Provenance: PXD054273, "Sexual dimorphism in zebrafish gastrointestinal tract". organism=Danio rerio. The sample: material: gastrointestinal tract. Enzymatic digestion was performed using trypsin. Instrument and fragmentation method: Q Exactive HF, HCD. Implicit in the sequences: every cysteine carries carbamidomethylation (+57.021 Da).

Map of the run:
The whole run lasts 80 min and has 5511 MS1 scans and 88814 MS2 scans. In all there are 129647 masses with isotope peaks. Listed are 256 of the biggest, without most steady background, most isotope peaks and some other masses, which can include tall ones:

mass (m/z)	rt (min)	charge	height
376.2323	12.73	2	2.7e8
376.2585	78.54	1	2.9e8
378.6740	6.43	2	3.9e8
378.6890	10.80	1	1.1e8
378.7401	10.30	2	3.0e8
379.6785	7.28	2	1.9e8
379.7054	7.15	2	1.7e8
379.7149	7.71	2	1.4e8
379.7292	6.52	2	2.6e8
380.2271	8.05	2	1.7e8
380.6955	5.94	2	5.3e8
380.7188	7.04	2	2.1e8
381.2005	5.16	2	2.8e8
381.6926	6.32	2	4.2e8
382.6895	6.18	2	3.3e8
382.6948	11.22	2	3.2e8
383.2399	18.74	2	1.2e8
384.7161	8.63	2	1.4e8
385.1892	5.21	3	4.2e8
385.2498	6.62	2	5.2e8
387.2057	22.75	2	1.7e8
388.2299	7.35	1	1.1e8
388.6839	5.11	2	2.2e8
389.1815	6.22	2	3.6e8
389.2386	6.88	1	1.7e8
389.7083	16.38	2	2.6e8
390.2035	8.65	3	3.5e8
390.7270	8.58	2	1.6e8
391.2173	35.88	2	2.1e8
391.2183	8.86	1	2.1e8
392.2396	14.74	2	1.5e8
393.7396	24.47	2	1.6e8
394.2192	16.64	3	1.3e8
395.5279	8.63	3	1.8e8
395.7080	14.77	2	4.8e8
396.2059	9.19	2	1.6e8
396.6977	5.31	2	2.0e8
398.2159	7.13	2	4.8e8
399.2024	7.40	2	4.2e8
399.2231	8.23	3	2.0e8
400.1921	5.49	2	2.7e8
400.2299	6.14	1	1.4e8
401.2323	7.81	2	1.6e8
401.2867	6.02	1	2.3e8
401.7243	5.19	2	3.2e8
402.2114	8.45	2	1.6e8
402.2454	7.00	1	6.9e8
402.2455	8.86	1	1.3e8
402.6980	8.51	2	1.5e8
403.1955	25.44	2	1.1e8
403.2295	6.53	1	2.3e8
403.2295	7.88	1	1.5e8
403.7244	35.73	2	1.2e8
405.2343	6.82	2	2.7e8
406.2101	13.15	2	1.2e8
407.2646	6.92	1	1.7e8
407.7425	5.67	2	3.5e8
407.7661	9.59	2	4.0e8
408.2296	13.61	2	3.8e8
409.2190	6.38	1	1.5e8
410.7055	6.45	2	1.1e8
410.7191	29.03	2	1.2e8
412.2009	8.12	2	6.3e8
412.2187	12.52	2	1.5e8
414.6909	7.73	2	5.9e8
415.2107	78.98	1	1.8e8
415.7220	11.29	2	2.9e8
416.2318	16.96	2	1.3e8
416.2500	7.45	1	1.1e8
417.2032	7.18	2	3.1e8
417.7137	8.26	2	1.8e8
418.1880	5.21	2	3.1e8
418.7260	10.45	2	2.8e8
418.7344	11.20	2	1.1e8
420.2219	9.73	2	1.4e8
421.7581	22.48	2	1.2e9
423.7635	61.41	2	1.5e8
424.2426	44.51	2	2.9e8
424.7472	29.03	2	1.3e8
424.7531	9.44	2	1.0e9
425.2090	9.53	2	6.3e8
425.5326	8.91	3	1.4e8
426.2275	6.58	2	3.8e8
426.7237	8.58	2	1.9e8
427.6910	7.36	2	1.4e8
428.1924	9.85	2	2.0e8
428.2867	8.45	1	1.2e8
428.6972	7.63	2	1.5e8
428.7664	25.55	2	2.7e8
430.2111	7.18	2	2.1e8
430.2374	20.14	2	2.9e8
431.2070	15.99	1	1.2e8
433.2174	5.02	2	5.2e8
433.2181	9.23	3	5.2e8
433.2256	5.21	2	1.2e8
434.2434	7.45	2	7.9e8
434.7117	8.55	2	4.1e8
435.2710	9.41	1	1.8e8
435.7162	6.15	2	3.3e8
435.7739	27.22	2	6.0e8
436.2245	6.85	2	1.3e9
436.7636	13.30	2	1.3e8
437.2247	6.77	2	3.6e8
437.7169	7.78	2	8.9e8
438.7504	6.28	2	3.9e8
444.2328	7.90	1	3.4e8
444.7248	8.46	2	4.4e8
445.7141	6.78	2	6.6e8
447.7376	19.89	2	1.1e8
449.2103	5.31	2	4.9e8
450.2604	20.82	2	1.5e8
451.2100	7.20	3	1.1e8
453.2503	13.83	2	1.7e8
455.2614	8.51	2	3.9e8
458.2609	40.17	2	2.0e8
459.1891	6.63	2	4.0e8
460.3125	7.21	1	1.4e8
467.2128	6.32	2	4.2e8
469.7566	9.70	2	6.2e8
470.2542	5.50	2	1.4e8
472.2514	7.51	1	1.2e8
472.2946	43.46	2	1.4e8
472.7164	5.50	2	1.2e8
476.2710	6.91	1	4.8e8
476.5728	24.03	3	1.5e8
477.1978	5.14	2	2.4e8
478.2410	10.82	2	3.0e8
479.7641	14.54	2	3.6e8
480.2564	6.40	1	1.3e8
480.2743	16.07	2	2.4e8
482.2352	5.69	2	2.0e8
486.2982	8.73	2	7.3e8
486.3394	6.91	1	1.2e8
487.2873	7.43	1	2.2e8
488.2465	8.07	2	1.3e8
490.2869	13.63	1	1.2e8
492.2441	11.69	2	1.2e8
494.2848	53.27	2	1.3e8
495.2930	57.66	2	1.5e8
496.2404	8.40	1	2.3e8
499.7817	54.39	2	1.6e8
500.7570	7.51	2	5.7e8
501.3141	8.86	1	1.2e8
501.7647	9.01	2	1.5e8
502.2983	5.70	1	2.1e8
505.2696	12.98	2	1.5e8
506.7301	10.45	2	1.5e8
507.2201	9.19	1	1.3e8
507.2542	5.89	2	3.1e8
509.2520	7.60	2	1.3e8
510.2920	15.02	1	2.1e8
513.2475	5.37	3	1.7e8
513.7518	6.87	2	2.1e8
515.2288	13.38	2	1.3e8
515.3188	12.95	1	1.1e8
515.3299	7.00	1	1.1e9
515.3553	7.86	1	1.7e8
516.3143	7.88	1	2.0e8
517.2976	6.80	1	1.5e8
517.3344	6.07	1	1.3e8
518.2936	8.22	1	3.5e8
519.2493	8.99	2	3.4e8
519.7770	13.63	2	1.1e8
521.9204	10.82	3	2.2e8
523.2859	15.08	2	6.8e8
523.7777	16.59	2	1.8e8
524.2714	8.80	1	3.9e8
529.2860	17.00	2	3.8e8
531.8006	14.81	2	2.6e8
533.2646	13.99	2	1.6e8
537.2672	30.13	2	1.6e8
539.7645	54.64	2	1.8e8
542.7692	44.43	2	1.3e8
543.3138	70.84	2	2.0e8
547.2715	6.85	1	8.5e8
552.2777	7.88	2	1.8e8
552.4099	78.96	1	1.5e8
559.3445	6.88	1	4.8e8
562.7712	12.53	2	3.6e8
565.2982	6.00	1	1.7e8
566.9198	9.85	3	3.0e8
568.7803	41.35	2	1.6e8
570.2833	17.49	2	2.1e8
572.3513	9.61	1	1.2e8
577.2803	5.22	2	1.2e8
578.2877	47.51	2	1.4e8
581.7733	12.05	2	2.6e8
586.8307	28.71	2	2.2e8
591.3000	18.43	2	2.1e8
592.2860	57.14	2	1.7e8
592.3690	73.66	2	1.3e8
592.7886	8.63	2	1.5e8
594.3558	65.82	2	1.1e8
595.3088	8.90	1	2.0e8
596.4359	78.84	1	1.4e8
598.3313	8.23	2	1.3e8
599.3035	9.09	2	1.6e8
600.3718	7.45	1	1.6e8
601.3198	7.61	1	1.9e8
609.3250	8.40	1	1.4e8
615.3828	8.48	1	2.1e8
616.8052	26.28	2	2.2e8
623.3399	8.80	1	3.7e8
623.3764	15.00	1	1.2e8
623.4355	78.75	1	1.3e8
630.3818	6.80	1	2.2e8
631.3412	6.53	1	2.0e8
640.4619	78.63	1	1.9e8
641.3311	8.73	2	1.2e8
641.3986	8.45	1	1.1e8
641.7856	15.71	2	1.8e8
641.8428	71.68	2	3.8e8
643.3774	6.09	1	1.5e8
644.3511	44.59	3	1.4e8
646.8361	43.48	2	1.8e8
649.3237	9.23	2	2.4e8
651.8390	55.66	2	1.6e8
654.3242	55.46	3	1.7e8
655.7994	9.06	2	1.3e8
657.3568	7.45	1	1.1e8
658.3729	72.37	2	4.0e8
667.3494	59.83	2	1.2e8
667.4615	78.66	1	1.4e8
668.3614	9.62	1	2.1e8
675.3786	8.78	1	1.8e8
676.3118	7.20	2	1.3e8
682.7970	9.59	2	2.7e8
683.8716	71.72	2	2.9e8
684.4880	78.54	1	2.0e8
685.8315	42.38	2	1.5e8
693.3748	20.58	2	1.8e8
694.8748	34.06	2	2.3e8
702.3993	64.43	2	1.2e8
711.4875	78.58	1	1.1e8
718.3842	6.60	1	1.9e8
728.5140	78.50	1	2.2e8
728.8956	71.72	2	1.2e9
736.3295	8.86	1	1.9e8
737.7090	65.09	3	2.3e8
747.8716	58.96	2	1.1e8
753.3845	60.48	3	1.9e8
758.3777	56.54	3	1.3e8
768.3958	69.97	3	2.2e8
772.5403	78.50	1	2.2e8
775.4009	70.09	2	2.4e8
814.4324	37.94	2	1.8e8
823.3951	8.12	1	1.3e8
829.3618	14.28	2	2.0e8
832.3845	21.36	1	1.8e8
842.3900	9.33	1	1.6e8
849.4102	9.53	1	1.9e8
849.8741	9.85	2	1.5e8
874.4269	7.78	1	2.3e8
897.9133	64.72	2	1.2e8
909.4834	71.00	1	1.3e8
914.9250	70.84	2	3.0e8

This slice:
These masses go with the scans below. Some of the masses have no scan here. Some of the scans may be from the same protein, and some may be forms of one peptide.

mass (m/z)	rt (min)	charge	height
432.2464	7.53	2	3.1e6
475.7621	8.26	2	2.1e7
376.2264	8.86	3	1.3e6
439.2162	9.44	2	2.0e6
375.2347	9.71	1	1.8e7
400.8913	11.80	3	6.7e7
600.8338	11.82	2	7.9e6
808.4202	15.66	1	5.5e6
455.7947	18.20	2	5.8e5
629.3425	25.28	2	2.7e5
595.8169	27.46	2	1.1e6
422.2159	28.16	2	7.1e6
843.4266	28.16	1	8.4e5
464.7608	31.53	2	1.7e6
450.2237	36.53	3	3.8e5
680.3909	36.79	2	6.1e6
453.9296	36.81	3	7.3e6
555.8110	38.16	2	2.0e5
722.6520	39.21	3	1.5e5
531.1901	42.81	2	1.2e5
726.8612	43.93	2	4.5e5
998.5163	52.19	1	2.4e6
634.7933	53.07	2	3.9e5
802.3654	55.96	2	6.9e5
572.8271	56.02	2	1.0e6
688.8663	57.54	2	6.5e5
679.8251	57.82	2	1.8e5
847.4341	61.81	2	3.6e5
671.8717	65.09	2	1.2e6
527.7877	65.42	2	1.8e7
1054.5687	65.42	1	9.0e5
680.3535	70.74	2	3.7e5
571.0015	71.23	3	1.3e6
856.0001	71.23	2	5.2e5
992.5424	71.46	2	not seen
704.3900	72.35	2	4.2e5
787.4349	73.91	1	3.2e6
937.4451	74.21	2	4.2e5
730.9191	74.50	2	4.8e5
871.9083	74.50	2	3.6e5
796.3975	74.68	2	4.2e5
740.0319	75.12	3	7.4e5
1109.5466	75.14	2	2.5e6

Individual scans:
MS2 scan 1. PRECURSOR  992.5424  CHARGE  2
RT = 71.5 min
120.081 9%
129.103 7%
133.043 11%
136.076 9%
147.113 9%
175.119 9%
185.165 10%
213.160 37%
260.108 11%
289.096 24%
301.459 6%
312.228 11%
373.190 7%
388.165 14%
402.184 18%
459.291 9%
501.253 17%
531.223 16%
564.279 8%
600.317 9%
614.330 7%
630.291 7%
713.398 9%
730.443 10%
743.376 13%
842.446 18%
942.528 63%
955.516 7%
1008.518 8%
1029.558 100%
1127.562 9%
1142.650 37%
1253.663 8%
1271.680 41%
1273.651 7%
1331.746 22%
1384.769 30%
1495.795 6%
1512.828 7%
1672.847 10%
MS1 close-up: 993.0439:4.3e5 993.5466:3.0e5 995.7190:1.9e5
Assignment: VLVCQLEISPDASLQALK [99%]
Fragment matches: [(147.113, "y1"), (459.291, "y4"), (730.443, "y7"), (942.528, "y9"), (1029.558, "y10"), (1142.650, "y11"), (1271.680, "y12"), (1384.769, "y13"), (1512.828, "y14"), (1672.847, "y15"), (213.160, "b2"), (312.228, "b3"), (600.317, "b5"), (713.398, "b6"), (842.446, "b7"), (955.516, "b8"), (129.103, "y1-H2O"), (1253.663, "y12-H2O"), (1495.795, "y14-NH3"), (185.165, "a2"), (260.108, "int VC"), (289.096, "int CQ"), (373.190, "int LVC"), (388.165, "int VCQ"), (531.223, "int CQLE"), (133.043, "Imm-C(cam)")]

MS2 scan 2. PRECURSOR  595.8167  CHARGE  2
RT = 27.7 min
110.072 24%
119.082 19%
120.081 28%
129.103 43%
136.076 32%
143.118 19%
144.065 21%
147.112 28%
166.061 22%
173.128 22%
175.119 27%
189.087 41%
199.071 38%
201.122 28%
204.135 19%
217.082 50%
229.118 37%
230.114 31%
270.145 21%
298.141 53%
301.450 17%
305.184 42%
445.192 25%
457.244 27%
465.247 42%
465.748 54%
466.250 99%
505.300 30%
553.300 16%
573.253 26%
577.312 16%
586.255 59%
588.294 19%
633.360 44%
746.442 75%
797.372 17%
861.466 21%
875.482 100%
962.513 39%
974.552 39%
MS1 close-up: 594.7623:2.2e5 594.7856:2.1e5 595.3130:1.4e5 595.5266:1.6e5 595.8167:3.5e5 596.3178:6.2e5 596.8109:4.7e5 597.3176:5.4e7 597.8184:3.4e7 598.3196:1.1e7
Assignment: DTVEIQTVTGK [99%]
Fragment matches: [(147.112, "y1"), (204.135, "y2"), (305.184, "y3"), (505.300, "y5"), (633.360, "y6"), (746.442, "y7"), (875.482, "y8"), (974.552, "y9"), (217.082, "b2"), (445.192, "b4"), (129.103, "y1-H2O"), (199.071, "b2-H2O"), (298.141, "b3-H2O"), (189.087, "a2"), (173.128, "int TV-CO"), (201.122, "int TV"), (229.118, "int VE"), (230.114, "int QT")]

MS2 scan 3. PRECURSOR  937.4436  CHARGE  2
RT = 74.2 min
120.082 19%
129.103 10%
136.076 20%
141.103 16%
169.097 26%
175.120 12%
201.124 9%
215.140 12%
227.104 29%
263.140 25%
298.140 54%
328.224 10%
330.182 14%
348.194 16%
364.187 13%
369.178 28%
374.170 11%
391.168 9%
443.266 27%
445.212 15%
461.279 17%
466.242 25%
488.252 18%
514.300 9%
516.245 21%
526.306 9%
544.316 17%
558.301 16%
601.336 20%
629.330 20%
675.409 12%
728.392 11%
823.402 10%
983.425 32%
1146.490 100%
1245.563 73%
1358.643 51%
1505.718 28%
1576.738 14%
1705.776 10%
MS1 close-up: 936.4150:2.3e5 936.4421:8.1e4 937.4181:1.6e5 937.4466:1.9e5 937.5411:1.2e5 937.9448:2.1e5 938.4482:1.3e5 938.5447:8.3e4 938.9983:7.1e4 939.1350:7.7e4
Assignment: APEAFLVYCEIDSFGR [99%]
Fragment matches: [(175.120, "y1"), (466.242, "y4"), (823.402, "y7"), (983.425, "y8"), (1146.490, "y9"), (1245.563, "y10"), (1358.643, "y11"), (1505.718, "y12"), (1576.738, "y13"), (1705.776, "y14"), (169.097, "b2"), (298.140, "b3"), (369.178, "b4"), (516.245, "b5"), (629.330, "b6"), (728.392, "b7"), (141.103, "a2"), (488.252, "a5"), (601.336, "a6"), (227.104, "int PE"), (263.140, "int VY"), (445.212, "int PEAF"), (120.082, "Imm-F"), (136.076, "Imm-Y")]

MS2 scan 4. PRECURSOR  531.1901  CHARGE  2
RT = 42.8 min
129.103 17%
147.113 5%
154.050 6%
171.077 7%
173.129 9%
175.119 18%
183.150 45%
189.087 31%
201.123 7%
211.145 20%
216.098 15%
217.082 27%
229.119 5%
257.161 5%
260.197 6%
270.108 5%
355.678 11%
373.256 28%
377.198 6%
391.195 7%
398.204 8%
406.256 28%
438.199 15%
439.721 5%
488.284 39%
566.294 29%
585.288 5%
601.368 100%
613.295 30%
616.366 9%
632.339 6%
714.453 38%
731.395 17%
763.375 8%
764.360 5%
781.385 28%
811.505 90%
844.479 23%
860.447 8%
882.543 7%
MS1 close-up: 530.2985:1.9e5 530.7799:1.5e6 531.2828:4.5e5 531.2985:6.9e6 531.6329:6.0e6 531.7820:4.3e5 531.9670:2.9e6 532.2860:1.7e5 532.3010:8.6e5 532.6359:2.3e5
Assignment: none found

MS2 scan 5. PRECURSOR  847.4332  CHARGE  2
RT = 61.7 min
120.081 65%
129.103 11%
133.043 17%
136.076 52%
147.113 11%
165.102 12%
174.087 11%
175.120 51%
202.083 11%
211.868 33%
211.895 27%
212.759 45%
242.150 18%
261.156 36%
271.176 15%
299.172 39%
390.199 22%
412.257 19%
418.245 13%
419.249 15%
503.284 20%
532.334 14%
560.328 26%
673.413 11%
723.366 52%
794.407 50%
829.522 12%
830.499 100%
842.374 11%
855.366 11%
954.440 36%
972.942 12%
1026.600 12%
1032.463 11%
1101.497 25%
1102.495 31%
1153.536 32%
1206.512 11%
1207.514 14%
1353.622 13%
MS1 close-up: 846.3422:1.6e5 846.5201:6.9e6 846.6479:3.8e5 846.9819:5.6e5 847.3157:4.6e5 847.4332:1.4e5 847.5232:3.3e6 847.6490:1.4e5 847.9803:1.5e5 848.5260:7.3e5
Assignment: GALVTVGQLACYDQAK [90%]
Fragment matches: [(147.113, "y1"), (855.366, "y7"), (1153.536, "y10"), (242.150, "b3"), (129.103, "y1-H2O"), (133.043, "Imm-C(cam)"), (136.076, "Imm-Y")]

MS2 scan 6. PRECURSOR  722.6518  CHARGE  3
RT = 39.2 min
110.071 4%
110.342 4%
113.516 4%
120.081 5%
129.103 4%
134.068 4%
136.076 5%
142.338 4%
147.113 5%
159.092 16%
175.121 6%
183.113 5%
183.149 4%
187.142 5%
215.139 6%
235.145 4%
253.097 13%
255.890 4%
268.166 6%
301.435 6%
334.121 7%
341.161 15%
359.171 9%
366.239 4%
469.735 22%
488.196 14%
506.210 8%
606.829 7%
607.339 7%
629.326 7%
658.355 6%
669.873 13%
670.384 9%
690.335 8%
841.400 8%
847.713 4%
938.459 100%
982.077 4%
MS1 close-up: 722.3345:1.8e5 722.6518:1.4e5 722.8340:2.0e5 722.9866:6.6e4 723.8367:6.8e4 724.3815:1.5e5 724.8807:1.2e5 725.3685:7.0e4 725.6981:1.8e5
Assignment: no confident match
Seems to contain ions of: ATWM(+15.99)PPDEPVER [z=2] - y1 175.121, b3 359.171, b4 506.210, y5 629.326, y7 841.400, y8 938.459

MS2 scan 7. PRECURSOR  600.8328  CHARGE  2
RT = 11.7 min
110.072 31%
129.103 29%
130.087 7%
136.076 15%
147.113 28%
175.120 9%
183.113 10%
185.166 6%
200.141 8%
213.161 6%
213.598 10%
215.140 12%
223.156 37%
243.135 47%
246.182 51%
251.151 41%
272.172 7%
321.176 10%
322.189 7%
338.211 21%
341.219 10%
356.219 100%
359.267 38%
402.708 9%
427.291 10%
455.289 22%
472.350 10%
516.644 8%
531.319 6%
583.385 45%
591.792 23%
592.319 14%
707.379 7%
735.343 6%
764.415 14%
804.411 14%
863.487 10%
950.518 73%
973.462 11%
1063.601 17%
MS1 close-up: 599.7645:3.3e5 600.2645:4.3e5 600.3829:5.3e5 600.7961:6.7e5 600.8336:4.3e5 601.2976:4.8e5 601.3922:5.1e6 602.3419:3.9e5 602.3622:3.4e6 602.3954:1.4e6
Assignment: HLSVGGIQHPR [99%]
Fragment matches: [(175.120, "y1"), (272.172, "y2"), (764.415, "y7"), (863.487, "y8"), (950.518, "y9"), (1063.601, "y10"), (251.151, "b2"), (223.156, "a2"), (592.319, "precursor-NH3^2"), (110.072, "Imm-H")]

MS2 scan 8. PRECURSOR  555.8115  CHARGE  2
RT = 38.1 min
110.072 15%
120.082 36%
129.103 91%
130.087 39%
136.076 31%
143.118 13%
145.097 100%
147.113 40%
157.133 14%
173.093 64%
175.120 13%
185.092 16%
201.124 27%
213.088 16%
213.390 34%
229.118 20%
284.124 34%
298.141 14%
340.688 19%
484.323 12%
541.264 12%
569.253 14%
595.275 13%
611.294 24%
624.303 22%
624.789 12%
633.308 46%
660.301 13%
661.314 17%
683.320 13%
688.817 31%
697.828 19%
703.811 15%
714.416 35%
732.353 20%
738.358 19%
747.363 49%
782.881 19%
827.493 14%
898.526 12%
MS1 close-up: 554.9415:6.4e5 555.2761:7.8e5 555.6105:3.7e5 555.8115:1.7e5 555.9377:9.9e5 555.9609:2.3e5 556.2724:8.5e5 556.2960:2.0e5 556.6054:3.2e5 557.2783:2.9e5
Assignment: DPALTEPVIR [90%]
Fragment matches: [(175.120, "y1"), (484.323, "y4"), (714.416, "y6"), (827.493, "y7"), (898.526, "y8"), (213.088, "b2"), (284.124, "b3"), (185.092, "a2")]

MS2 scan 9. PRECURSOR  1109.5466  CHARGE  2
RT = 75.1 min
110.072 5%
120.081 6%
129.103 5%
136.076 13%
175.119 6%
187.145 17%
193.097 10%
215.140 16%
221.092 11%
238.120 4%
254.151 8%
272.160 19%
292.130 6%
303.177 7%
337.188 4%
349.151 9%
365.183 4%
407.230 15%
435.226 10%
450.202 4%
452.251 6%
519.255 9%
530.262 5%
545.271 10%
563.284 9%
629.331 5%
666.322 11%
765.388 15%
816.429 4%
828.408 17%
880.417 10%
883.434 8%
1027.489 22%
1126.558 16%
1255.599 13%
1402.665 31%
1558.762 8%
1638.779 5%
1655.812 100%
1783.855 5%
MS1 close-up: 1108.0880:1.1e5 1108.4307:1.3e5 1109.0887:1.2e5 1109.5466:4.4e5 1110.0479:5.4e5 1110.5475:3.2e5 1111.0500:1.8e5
Assignment: TLGYQPGVFEVFDVFSEQR [99%]
Fragment matches: [(175.119, "y1"), (303.177, "y2"), (519.255, "y4"), (666.322, "y5"), (765.388, "y6"), (880.417, "y7"), (1027.489, "y8"), (1126.558, "y9"), (1255.599, "y10"), (1402.665, "y11"), (1558.762, "y13"), (1655.812, "y14"), (828.408, "y14^2"), (1783.855, "y15"), (215.140, "b2"), (272.160, "b3"), (435.226, "b4"), (563.284, "b5"), (816.429, "b8"), (1638.779, "y14-NH3"), (883.434, "y15-H2O^2"), (254.151, "b3-H2O"), (545.271, "b5-H2O"), (187.145, "a2"), (407.230, "a4"), (193.097, "int GY-CO"), (221.092, "int GY"), (292.130, "int YQ"), (349.151, "int GYQ"), (530.262, "int PGVFE"), (629.331, "int PGVFEV"), (120.081, "Imm-F"), (136.076, "Imm-Y")]

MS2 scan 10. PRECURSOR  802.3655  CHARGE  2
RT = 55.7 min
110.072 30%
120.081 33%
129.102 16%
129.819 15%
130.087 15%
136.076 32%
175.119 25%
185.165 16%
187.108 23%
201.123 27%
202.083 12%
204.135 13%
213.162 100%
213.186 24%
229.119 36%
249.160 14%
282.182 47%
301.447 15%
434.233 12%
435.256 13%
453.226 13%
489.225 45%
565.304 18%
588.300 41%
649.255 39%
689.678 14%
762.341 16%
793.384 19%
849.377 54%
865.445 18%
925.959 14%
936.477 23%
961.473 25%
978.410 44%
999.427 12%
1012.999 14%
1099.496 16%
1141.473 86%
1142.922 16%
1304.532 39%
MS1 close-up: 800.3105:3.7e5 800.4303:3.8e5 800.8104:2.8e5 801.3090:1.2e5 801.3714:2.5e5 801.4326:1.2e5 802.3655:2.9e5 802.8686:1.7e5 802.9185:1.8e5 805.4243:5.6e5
Assignment: VSLYYESLCPGCR [99%]
Fragment matches: [(175.119, "y1"), (489.225, "y4"), (649.255, "y5"), (762.341, "y6"), (849.377, "y7"), (978.410, "y8"), (1141.473, "y9"), (1304.532, "y10"), (187.108, "b2"), (282.182, "b3-H2O"), (201.123, "int SL"), (136.076, "Imm-Y")]

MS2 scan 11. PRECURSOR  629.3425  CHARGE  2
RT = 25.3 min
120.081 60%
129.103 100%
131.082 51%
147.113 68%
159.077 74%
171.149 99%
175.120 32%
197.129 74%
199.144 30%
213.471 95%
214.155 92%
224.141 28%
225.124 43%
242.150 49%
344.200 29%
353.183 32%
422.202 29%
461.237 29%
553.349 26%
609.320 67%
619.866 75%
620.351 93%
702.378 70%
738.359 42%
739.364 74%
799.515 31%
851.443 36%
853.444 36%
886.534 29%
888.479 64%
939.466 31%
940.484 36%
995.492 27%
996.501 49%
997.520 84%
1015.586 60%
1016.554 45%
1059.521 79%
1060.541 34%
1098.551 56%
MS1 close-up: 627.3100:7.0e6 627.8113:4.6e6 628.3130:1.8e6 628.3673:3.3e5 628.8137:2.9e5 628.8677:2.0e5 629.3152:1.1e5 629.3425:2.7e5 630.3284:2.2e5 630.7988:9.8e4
Assignment: QLQSVLQANEK [99%]
Fragment matches: [(147.113, "y1"), (461.237, "y4"), (702.378, "y6"), (888.479, "y8"), (242.150, "b2"), (129.103, "y1-H2O"), (224.141, "b2-H2O"), (225.124, "b2-NH3"), (353.183, "b3-NH3"), (214.155, "a2")]

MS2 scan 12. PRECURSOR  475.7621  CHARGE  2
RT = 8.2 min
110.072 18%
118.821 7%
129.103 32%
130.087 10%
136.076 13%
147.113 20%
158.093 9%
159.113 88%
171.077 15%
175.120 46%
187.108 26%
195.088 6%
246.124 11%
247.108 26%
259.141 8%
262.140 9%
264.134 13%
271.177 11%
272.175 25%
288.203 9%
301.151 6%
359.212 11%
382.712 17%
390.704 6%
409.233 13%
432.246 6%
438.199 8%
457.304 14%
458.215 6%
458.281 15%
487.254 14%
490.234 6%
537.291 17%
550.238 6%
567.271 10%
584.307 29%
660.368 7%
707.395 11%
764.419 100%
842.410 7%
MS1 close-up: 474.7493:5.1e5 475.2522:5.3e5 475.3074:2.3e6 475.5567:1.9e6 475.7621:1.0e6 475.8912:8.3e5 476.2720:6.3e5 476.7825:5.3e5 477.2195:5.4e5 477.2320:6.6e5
Compared with scan 7, this peptide measures about 250.14 Da lighter. Recurring here: scan 7's y1, y2 and y7.
Assignment: SVGGIQHPR [99%]
Fragment matches: [(175.120, "y1"), (272.175, "y2"), (409.233, "y3"), (537.291, "y4"), (707.395, "y6"), (764.419, "y7"), (382.712, "y7^2"), (432.246, "y8^2"), (187.108, "b2"), (301.151, "b4"), (158.093, "y1-NH3"), (159.113, "a2"), (110.072, "Imm-H")]

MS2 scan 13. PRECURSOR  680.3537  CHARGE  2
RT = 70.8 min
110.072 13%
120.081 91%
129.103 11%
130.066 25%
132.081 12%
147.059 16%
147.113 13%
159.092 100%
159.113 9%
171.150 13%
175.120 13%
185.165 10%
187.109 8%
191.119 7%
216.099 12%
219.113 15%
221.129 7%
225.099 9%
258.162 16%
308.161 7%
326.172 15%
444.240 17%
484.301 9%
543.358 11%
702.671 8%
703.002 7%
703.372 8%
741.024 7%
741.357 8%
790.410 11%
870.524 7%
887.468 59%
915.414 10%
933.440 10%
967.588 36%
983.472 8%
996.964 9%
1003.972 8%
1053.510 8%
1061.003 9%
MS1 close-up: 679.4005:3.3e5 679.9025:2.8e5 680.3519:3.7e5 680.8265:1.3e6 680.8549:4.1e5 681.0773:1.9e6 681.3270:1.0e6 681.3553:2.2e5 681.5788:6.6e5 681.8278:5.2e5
Assignment: (-17.03)-QLTFPSCPSVIK [99%]
Fragment matches: [(147.113, "y1"), (543.358, "y5"), (703.372, "y6"), (790.410, "y7"), (887.468, "y8"), (444.240, "y8^2"), (326.172, "b3"), (129.103, "y1-H2O"), (308.161, "b3-H2O"), (120.081, "Imm-F")]

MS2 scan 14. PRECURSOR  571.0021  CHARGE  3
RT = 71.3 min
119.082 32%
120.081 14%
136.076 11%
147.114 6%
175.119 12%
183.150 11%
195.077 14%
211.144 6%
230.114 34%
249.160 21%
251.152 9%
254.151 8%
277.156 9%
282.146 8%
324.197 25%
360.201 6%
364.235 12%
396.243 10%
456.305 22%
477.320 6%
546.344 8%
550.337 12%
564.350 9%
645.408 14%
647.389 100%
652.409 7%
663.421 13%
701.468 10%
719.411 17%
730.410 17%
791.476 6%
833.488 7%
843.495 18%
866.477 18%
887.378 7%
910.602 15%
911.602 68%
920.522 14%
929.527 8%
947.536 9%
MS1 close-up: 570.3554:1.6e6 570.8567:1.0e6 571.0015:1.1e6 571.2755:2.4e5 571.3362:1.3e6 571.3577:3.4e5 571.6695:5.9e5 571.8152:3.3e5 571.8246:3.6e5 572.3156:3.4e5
Assignment: IHLLSVQSSVPYVLR [99%]
Fragment matches: [(175.119, "y1"), (550.337, "y4"), (647.389, "y5"), (324.197, "y5^2"), (833.488, "y7"), (920.522, "y8"), (251.152, "b2"), (364.235, "b3"), (477.320, "b4"), (564.350, "b5"), (663.421, "b6"), (791.476, "b7"), (396.243, "b7^2"), (546.344, "b5-H2O"), (645.408, "b6-H2O"), (947.536, "b9-H2O"), (136.076, "Imm-Y")]

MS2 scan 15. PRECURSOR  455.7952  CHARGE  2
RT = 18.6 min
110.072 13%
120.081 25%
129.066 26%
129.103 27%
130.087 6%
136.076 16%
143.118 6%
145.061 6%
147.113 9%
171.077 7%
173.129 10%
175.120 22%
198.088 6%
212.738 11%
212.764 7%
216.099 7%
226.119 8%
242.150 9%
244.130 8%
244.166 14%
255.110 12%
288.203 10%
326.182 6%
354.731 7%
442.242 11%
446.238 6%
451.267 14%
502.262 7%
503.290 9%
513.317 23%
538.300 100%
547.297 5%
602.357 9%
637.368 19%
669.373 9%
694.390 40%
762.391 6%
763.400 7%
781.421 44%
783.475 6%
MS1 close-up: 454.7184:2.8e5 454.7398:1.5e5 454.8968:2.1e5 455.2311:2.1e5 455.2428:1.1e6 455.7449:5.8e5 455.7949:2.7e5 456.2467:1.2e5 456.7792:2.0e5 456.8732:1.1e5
Assignment: KGLVPAGIR [65%]
Fragment matches: [(175.120, "y1"), (288.203, "y2"), (513.317, "y5")]

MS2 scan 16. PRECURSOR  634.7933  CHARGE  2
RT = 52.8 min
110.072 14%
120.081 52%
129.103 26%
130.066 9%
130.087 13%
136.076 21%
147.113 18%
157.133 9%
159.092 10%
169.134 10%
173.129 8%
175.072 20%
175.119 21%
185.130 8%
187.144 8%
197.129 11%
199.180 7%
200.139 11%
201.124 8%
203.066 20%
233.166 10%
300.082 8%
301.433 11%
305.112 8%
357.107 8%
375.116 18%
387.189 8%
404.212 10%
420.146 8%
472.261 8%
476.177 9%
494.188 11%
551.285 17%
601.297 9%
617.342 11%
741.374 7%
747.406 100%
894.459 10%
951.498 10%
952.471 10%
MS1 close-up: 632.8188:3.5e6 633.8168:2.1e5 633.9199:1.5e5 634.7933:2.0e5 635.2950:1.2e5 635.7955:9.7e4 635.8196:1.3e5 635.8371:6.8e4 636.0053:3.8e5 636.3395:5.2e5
Assignment: DSDGFPVFQEK [99%]
Fragment matches: [(147.113, "y1"), (404.212, "y3"), (551.285, "y4"), (747.406, "y6"), (951.498, "y8"), (203.066, "b2"), (375.116, "b4"), (129.103, "y1-H2O"), (130.087, "y1-NH3"), (387.189, "y3-NH3"), (300.082, "b3-H2O"), (357.107, "b4-H2O"), (175.072, "a2"), (169.134, "int PV-CO"), (197.129, "int PV"), (601.297, "int PVFQE"), (120.081, "Imm-F")]

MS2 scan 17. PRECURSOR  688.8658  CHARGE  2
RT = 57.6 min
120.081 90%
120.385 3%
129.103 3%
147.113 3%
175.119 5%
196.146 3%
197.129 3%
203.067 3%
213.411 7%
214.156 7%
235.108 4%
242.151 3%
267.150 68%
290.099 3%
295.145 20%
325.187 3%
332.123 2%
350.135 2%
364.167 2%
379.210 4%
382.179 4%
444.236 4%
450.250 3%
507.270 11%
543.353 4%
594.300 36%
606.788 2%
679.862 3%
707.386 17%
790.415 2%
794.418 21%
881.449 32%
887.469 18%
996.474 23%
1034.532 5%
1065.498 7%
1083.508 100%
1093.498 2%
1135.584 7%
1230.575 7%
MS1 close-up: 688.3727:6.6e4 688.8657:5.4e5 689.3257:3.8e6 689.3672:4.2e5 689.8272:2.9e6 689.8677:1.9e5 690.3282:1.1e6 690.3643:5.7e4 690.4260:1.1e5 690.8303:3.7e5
Relative to scan 13, the neutral mass is about 17.02 Da heavier. Recurring here: scan 13's y1, y5, y7, y8 and y8^2.
Assignment: QLTFPSCPSVIK [99%]
Fragment matches: [(147.113, "y1"), (543.353, "y5"), (790.415, "y7"), (887.469, "y8"), (444.236, "y8^2"), (1034.532, "y9"), (1135.584, "y10"), (242.151, "b2"), (129.103, "y1-H2O"), (325.187, "b3-H2O"), (214.156, "a2"), (679.862, "precursor-H2O^2"), (120.081, "Imm-F")]
Another precursor seems to contribute: FFSDSSISGAGFR [z=2] - y1 175.119, b2 295.145, y3 379.210, b3 382.179, y4 450.250, y5 507.270, y6 594.300, y7 707.386, y8 794.418, y9 881.449, y10 996.474, y11 1083.508, y12 1230.575

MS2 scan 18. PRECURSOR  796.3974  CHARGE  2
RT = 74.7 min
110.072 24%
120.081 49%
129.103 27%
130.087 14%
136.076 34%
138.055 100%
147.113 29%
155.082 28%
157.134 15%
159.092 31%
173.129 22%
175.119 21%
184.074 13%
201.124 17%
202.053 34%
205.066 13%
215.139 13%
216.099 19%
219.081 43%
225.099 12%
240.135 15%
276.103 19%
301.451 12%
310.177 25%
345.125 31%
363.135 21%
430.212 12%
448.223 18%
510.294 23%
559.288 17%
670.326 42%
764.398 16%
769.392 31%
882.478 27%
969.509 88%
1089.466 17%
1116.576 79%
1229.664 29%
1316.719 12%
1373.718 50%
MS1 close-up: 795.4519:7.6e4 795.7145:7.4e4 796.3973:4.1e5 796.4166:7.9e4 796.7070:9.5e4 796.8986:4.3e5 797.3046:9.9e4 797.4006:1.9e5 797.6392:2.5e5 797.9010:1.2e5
Assignment: AM(+15.99)GSLFSLVCSLYK [99%]
Fragment matches: [(147.113, "y1"), (310.177, "y2"), (510.294, "y4"), (670.326, "y5"), (769.392, "y6"), (882.478, "y7"), (969.509, "y8"), (1116.576, "y9"), (1229.664, "y10"), (1373.718, "y12"), (219.081, "b2"), (276.103, "b3"), (363.135, "b4"), (129.103, "y1-H2O"), (130.087, "y1-NH3"), (155.082, "b2-CH4SO"), (345.125, "b4-H2O"), (559.288, "b6-CH4SO"), (764.398, "precursor-CH4SO^2"), (173.129, "int SL-CO"), (201.124, "int SL"), (205.066, "int M(+15.99)G"), (120.081, "Imm-F"), (136.076, "Imm-Y")]

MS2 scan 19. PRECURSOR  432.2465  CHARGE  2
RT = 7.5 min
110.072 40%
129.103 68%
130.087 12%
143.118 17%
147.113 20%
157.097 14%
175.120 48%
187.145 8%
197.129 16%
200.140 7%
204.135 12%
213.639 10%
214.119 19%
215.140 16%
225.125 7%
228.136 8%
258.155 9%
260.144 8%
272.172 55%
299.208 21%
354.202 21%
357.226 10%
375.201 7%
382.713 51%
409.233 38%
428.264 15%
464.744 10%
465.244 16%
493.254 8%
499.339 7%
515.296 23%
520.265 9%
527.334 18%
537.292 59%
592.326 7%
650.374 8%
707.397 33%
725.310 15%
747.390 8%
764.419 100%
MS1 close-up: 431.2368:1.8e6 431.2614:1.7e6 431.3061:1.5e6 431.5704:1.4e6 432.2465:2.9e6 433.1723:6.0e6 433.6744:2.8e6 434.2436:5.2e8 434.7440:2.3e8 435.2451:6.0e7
Compared with scan 12, this peptide measures about 87.03 Da lighter. Shared peaks include that scan's y1, y2, y3, y4, y6, y7 and y7^2. Shifted by that mass: scan 12's b4 to 214.119 (b3 here).
Assignment: VGGIQHPR [99%]
Fragment matches: [(175.120, "y1"), (272.172, "y2"), (409.233, "y3"), (537.292, "y4"), (650.374, "y5"), (707.397, "y6"), (354.202, "y6^2"), (764.419, "y7"), (382.713, "y7^2"), (157.097, "b2"), (214.119, "b3"), (592.326, "b6"), (520.265, "y4-NH3"), (747.390, "y7-NH3"), (129.103, "a2"), (228.136, "int GGI"), (110.072, "Imm-H")]

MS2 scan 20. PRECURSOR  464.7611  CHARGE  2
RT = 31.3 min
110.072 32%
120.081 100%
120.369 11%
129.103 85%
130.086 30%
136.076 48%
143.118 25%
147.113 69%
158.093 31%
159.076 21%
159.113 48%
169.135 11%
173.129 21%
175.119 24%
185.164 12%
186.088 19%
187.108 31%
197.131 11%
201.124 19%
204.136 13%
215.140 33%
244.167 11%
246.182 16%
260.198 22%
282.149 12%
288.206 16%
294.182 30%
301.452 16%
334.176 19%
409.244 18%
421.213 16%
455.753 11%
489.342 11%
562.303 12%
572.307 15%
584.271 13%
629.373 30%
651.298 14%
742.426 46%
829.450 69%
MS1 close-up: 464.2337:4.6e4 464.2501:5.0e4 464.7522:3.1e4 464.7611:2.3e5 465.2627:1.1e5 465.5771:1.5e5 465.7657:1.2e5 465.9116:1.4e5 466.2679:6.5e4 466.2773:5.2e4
Assignment: VSGLYYVK [99%]
Fragment matches: [(147.113, "y1"), (246.182, "y2"), (409.244, "y3"), (572.307, "y4"), (742.426, "y6"), (829.450, "y7"), (187.108, "b2"), (129.103, "y1-H2O"), (130.086, "y1-NH3"), (159.113, "a2"), (455.753, "precursor-H2O^2"), (334.176, "int GLY"), (136.076, "Imm-Y")]

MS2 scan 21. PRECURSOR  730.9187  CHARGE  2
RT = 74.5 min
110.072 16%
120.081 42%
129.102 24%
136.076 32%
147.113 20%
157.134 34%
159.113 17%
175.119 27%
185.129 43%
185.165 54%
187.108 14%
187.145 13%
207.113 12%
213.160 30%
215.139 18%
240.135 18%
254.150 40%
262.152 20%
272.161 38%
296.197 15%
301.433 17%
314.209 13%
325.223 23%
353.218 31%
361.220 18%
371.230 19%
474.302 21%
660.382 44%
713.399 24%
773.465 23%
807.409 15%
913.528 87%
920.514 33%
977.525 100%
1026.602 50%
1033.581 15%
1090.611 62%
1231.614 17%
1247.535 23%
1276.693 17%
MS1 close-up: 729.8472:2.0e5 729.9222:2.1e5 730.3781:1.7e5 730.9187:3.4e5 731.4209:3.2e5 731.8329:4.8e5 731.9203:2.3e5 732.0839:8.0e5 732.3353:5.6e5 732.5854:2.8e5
Assignment: LASVLGM(+15.99)IWIVSR [99%]
Fragment matches: [(175.119, "y1"), (262.152, "y2"), (361.220, "y3"), (474.302, "y4"), (660.382, "y5"), (773.465, "y6"), (977.525, "y8"), (1090.611, "y9"), (185.129, "b2"), (272.161, "b3"), (371.230, "b4"), (913.528, "y8-CH4SO"), (254.150, "b3-H2O"), (353.218, "b4-H2O"), (157.134, "a2"), (159.113, "int SV-CO"), (185.165, "int VL-CO"), (187.108, "int SV"), (213.160, "int VL")]

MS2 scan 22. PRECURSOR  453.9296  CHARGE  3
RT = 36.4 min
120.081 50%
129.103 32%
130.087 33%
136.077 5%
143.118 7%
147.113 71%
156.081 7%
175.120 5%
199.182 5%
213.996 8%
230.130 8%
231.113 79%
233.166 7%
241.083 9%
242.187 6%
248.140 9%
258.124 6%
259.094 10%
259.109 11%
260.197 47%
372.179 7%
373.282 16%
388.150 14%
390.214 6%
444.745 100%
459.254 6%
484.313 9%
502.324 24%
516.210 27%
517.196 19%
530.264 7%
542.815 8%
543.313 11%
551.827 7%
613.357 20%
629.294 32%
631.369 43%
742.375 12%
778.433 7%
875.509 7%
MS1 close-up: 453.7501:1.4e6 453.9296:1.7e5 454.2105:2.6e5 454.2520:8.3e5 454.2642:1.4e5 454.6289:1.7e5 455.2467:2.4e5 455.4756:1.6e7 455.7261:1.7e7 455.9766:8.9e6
Assignment: SGIQVFQRPLSK [90%]
Fragment matches: [(147.113, "y1"), (875.509, "y7"), (551.827, "y9^2"), (129.103, "y1-H2O"), (130.087, "y1-NH3"), (542.815, "y9-H2O^2"), (543.313, "y9-NH3^2"), (742.375, "b7-H2O"), (120.081, "Imm-F")]

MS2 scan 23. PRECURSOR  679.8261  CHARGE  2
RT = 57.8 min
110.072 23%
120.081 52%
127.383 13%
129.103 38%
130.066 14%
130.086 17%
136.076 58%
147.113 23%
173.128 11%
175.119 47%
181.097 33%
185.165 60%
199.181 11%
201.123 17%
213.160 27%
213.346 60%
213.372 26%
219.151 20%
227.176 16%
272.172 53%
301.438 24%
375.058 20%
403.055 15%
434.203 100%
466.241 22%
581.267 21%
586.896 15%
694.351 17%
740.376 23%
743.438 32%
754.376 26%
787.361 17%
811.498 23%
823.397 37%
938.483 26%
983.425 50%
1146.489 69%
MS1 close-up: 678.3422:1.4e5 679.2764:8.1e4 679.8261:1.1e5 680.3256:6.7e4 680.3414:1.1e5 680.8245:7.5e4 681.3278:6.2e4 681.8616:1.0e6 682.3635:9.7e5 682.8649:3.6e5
Compared with scan 3, the neutral mass is about 515.23 Da lighter. The peaks in common include that scan's y1, y4, y7, y8 and y9. Moved by the same mass: that scan's b7 to 213.160 (b2 here).
Assignment: LVYCEIDSFGR [99%]
Fragment matches: [(175.119, "y1"), (466.241, "y4"), (581.267, "y5"), (694.351, "y6"), (823.397, "y7"), (983.425, "y8"), (1146.489, "y9"), (213.160, "b2"), (185.165, "a2"), (120.081, "Imm-F"), (136.076, "Imm-Y")]

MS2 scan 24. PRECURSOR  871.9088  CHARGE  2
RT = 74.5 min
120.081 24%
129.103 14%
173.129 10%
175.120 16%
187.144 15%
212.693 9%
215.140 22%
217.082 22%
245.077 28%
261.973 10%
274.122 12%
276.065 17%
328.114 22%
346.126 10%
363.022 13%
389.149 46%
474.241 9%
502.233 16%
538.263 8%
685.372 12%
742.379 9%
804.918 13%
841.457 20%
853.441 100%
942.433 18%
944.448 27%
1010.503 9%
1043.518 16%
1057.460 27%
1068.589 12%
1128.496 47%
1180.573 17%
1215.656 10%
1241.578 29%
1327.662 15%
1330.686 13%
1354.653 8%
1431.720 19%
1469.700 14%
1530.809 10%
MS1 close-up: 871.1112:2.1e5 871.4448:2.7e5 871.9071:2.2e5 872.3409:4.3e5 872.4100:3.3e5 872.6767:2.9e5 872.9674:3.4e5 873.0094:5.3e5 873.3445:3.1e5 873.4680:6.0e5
Assignment: ICDLLADFQEFSER [99%]
Fragment matches: [(175.120, "y1"), (538.263, "y4"), (942.433, "y7"), (1057.460, "y8"), (1128.496, "y9"), (1241.578, "y10"), (1354.653, "y11"), (1469.700, "y12"), (274.122, "b2"), (389.149, "b3"), (502.233, "b4"), (474.241, "a4"), (120.081, "Imm-F")]

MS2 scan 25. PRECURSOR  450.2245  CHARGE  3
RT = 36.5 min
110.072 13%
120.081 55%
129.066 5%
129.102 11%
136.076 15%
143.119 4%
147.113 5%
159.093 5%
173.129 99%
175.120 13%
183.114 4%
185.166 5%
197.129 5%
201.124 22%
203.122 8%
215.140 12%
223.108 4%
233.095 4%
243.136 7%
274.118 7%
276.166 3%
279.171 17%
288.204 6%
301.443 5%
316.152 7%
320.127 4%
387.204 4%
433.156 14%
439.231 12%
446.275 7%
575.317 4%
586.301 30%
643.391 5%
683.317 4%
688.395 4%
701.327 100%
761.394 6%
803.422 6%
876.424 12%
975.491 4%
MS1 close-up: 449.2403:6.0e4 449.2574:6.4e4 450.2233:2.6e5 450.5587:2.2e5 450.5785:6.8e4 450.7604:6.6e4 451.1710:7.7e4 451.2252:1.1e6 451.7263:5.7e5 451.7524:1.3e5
Assignment: IEMVDWEGNKK [90%]
Fragment matches: [(147.113, "y1"), (446.275, "y4"), (575.317, "y5"), (761.394, "y6"), (876.424, "y7"), (975.491, "y8"), (243.136, "b2"), (129.102, "y1-H2O"), (215.140, "a2"), (159.093, "Imm-W")]
Another precursor seems to contribute: SLDFYTR [z=2] - y1 175.120, b2 201.124, y2 276.166, b3 316.152, y3 439.231, y4 586.301, y5 701.327

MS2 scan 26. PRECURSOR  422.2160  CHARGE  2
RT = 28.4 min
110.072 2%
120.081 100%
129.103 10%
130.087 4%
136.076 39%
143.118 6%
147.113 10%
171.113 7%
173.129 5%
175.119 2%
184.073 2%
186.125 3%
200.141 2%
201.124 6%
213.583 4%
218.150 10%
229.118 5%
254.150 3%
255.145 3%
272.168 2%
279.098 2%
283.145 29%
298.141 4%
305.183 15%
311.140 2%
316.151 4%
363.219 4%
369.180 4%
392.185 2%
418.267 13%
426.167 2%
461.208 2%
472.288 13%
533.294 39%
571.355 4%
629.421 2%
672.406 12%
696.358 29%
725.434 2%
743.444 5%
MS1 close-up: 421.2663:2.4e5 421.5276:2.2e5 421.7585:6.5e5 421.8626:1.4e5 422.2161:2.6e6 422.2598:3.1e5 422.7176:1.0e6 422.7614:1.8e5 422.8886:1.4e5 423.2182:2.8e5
Assignment: FYDLSAK [99%]
Fragment matches: [(147.113, "y1"), (218.150, "y2"), (305.183, "y3"), (418.267, "y4"), (533.294, "y5"), (696.358, "y6"), (311.140, "b2"), (426.167, "b3"), (129.103, "y1-H2O"), (130.087, "y1-NH3"), (200.141, "y2-H2O"), (201.124, "y2-NH3"), (283.145, "a2"), (229.118, "int DL"), (279.098, "int YD"), (298.141, "int DLS-H2O"), (316.151, "int DLS"), (392.185, "int YDL"), (120.081, "Imm-F"), (136.076, "Imm-Y")]

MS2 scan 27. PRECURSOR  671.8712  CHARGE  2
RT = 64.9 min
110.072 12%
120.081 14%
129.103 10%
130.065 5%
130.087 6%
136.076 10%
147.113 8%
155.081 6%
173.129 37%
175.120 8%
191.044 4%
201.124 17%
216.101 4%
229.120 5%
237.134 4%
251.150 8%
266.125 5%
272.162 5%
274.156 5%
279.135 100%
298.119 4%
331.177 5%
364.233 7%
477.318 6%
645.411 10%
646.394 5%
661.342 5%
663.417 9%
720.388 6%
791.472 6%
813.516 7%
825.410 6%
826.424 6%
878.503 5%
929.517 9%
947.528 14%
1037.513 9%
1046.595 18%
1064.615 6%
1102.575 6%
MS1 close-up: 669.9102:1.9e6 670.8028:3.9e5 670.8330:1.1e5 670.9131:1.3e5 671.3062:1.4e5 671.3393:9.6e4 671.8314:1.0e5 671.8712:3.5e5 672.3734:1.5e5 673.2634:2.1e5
Against scan 14, the neutral mass is about 368.26 Da lighter. The peaks in common include that scan's b2, b3, b4, b6 and b7. Moved by the same mass: scan 14's y5 to 279.135 (y2 here).
Assignment: IHLLSVQSSVPY [99%]
Fragment matches: [(279.135, "y2"), (251.150, "b2"), (364.233, "b3"), (477.318, "b4"), (663.417, "b6"), (791.472, "b7"), (878.503, "b8"), (1064.615, "b10"), (645.411, "b6-H2O"), (947.528, "b9-H2O"), (1046.595, "b10-H2O"), (173.129, "int LS-CO"), (201.124, "int LS"), (110.072, "Imm-H"), (136.076, "Imm-Y")]

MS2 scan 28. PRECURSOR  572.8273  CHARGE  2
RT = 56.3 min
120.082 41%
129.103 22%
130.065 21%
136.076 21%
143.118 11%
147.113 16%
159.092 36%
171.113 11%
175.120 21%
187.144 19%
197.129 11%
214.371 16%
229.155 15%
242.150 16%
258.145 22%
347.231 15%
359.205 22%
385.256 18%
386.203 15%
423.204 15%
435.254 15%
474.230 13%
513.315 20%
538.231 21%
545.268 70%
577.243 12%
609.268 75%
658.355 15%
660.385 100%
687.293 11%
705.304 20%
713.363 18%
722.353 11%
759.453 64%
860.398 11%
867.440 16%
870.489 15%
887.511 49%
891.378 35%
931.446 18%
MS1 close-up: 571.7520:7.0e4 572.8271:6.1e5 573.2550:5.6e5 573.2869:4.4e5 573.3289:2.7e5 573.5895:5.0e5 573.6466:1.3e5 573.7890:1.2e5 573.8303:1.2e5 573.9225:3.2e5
Assignment: SGIQVFQRPL [99%]
Fragment matches: [(229.155, "y2"), (385.256, "y3"), (513.315, "y4"), (660.385, "y5"), (759.453, "y6"), (887.511, "y7"), (258.145, "b3"), (386.203, "b4"), (870.489, "y7-NH3"), (120.082, "Imm-F")]

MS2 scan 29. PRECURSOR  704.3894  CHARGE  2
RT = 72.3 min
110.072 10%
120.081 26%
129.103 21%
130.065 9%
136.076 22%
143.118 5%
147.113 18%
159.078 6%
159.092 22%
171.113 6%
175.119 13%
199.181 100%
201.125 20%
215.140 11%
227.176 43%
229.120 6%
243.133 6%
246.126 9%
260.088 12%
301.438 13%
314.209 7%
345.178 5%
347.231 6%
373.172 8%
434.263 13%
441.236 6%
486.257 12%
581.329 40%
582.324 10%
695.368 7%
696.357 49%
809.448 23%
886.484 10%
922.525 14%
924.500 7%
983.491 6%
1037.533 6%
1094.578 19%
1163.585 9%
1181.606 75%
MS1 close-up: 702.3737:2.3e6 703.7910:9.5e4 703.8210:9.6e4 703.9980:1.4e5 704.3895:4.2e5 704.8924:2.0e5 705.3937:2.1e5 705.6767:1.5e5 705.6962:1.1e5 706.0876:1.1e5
Assignment: LLSGDLLN(+0.98)FSSLK [98%]
Fragment matches: [(147.113, "y1"), (347.231, "y3"), (434.263, "y4"), (581.329, "y5"), (696.357, "y6"), (809.448, "y7"), (922.525, "y8"), (1094.578, "y10"), (1181.606, "y11"), (227.176, "b2"), (314.209, "b3"), (486.257, "b5"), (129.103, "y1-H2O"), (1163.585, "y11-H2O"), (199.181, "a2"), (201.125, "int LS"), (229.120, "int DL"), (260.088, "int SGD"), (373.172, "int LSGD"), (120.081, "Imm-F")]

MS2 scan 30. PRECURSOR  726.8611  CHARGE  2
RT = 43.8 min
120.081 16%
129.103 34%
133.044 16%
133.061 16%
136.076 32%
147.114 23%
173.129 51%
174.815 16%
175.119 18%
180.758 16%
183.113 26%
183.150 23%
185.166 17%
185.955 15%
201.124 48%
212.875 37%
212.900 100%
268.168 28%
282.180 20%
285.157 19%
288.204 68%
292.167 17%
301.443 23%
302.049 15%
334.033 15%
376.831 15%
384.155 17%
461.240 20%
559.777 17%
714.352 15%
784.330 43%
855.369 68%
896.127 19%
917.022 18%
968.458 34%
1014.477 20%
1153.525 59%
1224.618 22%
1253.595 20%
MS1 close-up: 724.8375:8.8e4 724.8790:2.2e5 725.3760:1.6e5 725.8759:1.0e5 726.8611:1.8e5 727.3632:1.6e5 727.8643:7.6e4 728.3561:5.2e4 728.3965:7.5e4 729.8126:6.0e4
Against scan 5, the neutral mass is about 241.14 Da lighter. Shared peaks include scan 5's y1, y7 and y10.
Assignment: VTVGQLACYDQAK [99%]
Fragment matches: [(147.114, "y1"), (461.240, "y4"), (784.330, "y6"), (855.369, "y7"), (968.458, "y8"), (1153.525, "y10"), (201.124, "b2"), (129.103, "y1-H2O"), (384.155, "y6-NH3^2"), (183.113, "b2-H2O"), (282.180, "b3-H2O"), (173.129, "a2"), (285.157, "int VGQ"), (133.044, "Imm-C(cam)"), (136.076, "Imm-Y")]

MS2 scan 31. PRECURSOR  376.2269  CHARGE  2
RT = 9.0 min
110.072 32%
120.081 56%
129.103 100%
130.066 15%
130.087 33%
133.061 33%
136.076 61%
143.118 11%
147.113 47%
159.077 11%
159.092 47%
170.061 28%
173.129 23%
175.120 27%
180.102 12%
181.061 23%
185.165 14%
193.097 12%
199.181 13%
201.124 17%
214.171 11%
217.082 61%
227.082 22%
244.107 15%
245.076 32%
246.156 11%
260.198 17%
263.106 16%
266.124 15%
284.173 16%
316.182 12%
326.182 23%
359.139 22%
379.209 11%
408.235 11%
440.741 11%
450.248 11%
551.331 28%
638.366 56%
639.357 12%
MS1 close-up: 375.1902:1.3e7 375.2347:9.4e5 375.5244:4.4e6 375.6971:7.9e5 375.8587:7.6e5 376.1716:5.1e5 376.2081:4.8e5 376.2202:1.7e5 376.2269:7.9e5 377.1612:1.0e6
Assignment: LSGPLHK [50%]
Fragment matches: [(147.113, "y1"), (284.173, "y2"), (551.331, "y5"), (638.366, "y6"), (201.124, "b2"), (129.103, "y1-H2O"), (130.087, "y1-NH3"), (173.129, "a2"), (110.072, "Imm-H")]

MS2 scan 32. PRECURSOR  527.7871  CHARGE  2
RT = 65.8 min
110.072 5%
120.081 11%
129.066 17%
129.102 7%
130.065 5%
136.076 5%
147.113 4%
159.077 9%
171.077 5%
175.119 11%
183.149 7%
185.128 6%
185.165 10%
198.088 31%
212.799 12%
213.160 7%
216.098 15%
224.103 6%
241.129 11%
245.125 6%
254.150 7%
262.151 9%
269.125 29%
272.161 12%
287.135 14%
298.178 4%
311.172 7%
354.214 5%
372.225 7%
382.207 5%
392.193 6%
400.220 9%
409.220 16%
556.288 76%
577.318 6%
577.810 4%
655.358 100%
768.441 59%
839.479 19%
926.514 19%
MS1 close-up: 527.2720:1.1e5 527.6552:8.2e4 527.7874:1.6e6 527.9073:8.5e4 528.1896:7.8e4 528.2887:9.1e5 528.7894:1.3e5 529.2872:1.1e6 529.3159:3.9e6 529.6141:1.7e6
Assignment: GASALVFFSR [99%]
Fragment matches: [(175.119, "y1"), (262.151, "y2"), (409.220, "y3"), (556.288, "y4"), (655.358, "y5"), (768.441, "y6"), (839.479, "y7"), (926.514, "y8"), (129.066, "b2"), (216.098, "b3"), (287.135, "b4"), (400.220, "b5"), (245.125, "y2-NH3"), (392.193, "y3-NH3"), (198.088, "b3-H2O"), (269.125, "b4-H2O"), (382.207, "b5-H2O"), (372.225, "a5"), (159.077, "int AS"), (185.128, "int AL"), (185.165, "int LV-CO"), (213.160, "int LV"), (254.150, "int SAL-H2O"), (272.161, "int SAL"), (120.081, "Imm-F")]

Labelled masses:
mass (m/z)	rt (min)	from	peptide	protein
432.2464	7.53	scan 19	VGGIQHPR	mgst3a
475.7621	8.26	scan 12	SVGGIQHPR	mgst3a
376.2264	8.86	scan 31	LSGPLHK (uncertain)	ankmy2a, if the peptide is right
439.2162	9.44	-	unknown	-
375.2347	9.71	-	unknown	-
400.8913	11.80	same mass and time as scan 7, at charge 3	HLSVGGIQHPR	mgst3a
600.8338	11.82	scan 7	HLSVGGIQHPR	mgst3a
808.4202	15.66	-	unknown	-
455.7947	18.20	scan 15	KGLVPAGIR (uncertain)	slc25a10b, if the peptide is right
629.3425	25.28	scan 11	QLQSVLQANEK	fgg
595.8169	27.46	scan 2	DTVEIQTVTGK	fgg
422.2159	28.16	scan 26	FYDLSAK	gpx1a
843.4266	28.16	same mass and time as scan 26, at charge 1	FYDLSAK	gpx1a
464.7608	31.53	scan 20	VSGLYYVK	fgg
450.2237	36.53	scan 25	IEMVDWEGNKK	fgg
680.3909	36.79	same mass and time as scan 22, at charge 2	SGIQVFQRPLSK	naga
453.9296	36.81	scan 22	SGIQVFQRPLSK	naga
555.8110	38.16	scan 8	DPALTEPVIR	ppp2r5eb
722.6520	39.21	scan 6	unknown	-
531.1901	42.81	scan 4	unknown	-
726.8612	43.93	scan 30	VTVGQLACYDQAK	slc25a10b
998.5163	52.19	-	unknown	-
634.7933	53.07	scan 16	DSDGFPVFQEK	ankmy2a
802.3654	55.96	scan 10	VSLYYESLCPGCR	ifi30
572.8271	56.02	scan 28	SGIQVFQRPL	naga
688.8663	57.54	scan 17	QLTFPSCPSVIK	cd9r
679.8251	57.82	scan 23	LVYCEIDSFGR	fgg
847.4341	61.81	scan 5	GALVTVGQLACYDQAK	slc25a10b
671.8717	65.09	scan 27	IHLLSVQSSVPY	fgg
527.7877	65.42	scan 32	GASALVFFSR	naga
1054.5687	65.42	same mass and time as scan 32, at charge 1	GASALVFFSR	naga
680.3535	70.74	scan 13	(-17.03)-QLTFPSCPSVIK	cd9r
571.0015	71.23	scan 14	IHLLSVQSSVPYVLR	fgg
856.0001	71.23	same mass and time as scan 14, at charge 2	IHLLSVQSSVPYVLR	fgg
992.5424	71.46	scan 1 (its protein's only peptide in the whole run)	VLVCQLEISPDASLQALK	rbks (rests on one peptide)
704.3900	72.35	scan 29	LLSGDLLN(+0.98)FSSLK	gpx1a
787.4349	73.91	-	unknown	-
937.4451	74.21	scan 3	APEAFLVYCEIDSFGR	fgg
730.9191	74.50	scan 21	LASVLGM(+15.99)IWIVSR	mgst3a
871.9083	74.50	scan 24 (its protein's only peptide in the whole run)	ICDLLADFQEFSER	adss2 (rests on one peptide)
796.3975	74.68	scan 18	AM(+15.99)GSLFSLVCSLYK	ifi30
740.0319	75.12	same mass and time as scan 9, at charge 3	TLGYQPGVFEVFDVFSEQR	naga
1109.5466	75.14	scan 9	TLGYQPGVFEVFDVFSEQR	naga

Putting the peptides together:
- Scans 2, 3, 11, 14, 20, 23, 25 and 27: 8 peptides of Fgg protein (fgg, Q7ZVG7). These scans cover residues 129-139, 161-171, 183-190, 194-209 and 253-278 of its 431 residues.
- Scans 5 and 30: 2 peptides of Mitochondrial dicarboxylate carrier (slc25a10b, Q7ZWA7). These scans cover residues 170-185 of its 286 residues. Scan 15 may belong here too.
- Scans 7, 12, 19 and 21: 4 peptides of Glutathione S-transferase 3, mitochondrial (mgst3a, Q7ZUH8). These scans cover residues 74-97 of its 150 residues.
- Scans 9, 22, 28 and 32: 4 peptides of Alpha-galactosidase (naga, A0A0R4IJL2). These scans cover residues 323-344 and 358-376 of its 437 residues.
- Scans 10 and 18: 2 peptides of Gamma-interferon-inducible lysosomal thiol reductase (ifi30, Q5XJN2). These scans cover residues 64-76 and 221-234 of its 255 residues.
- Scans 26 and 29: 2 peptides of Glutathione peroxidase (gpx1a, A0A8M1N370). These scans cover residues 8-27 of its 191 residues.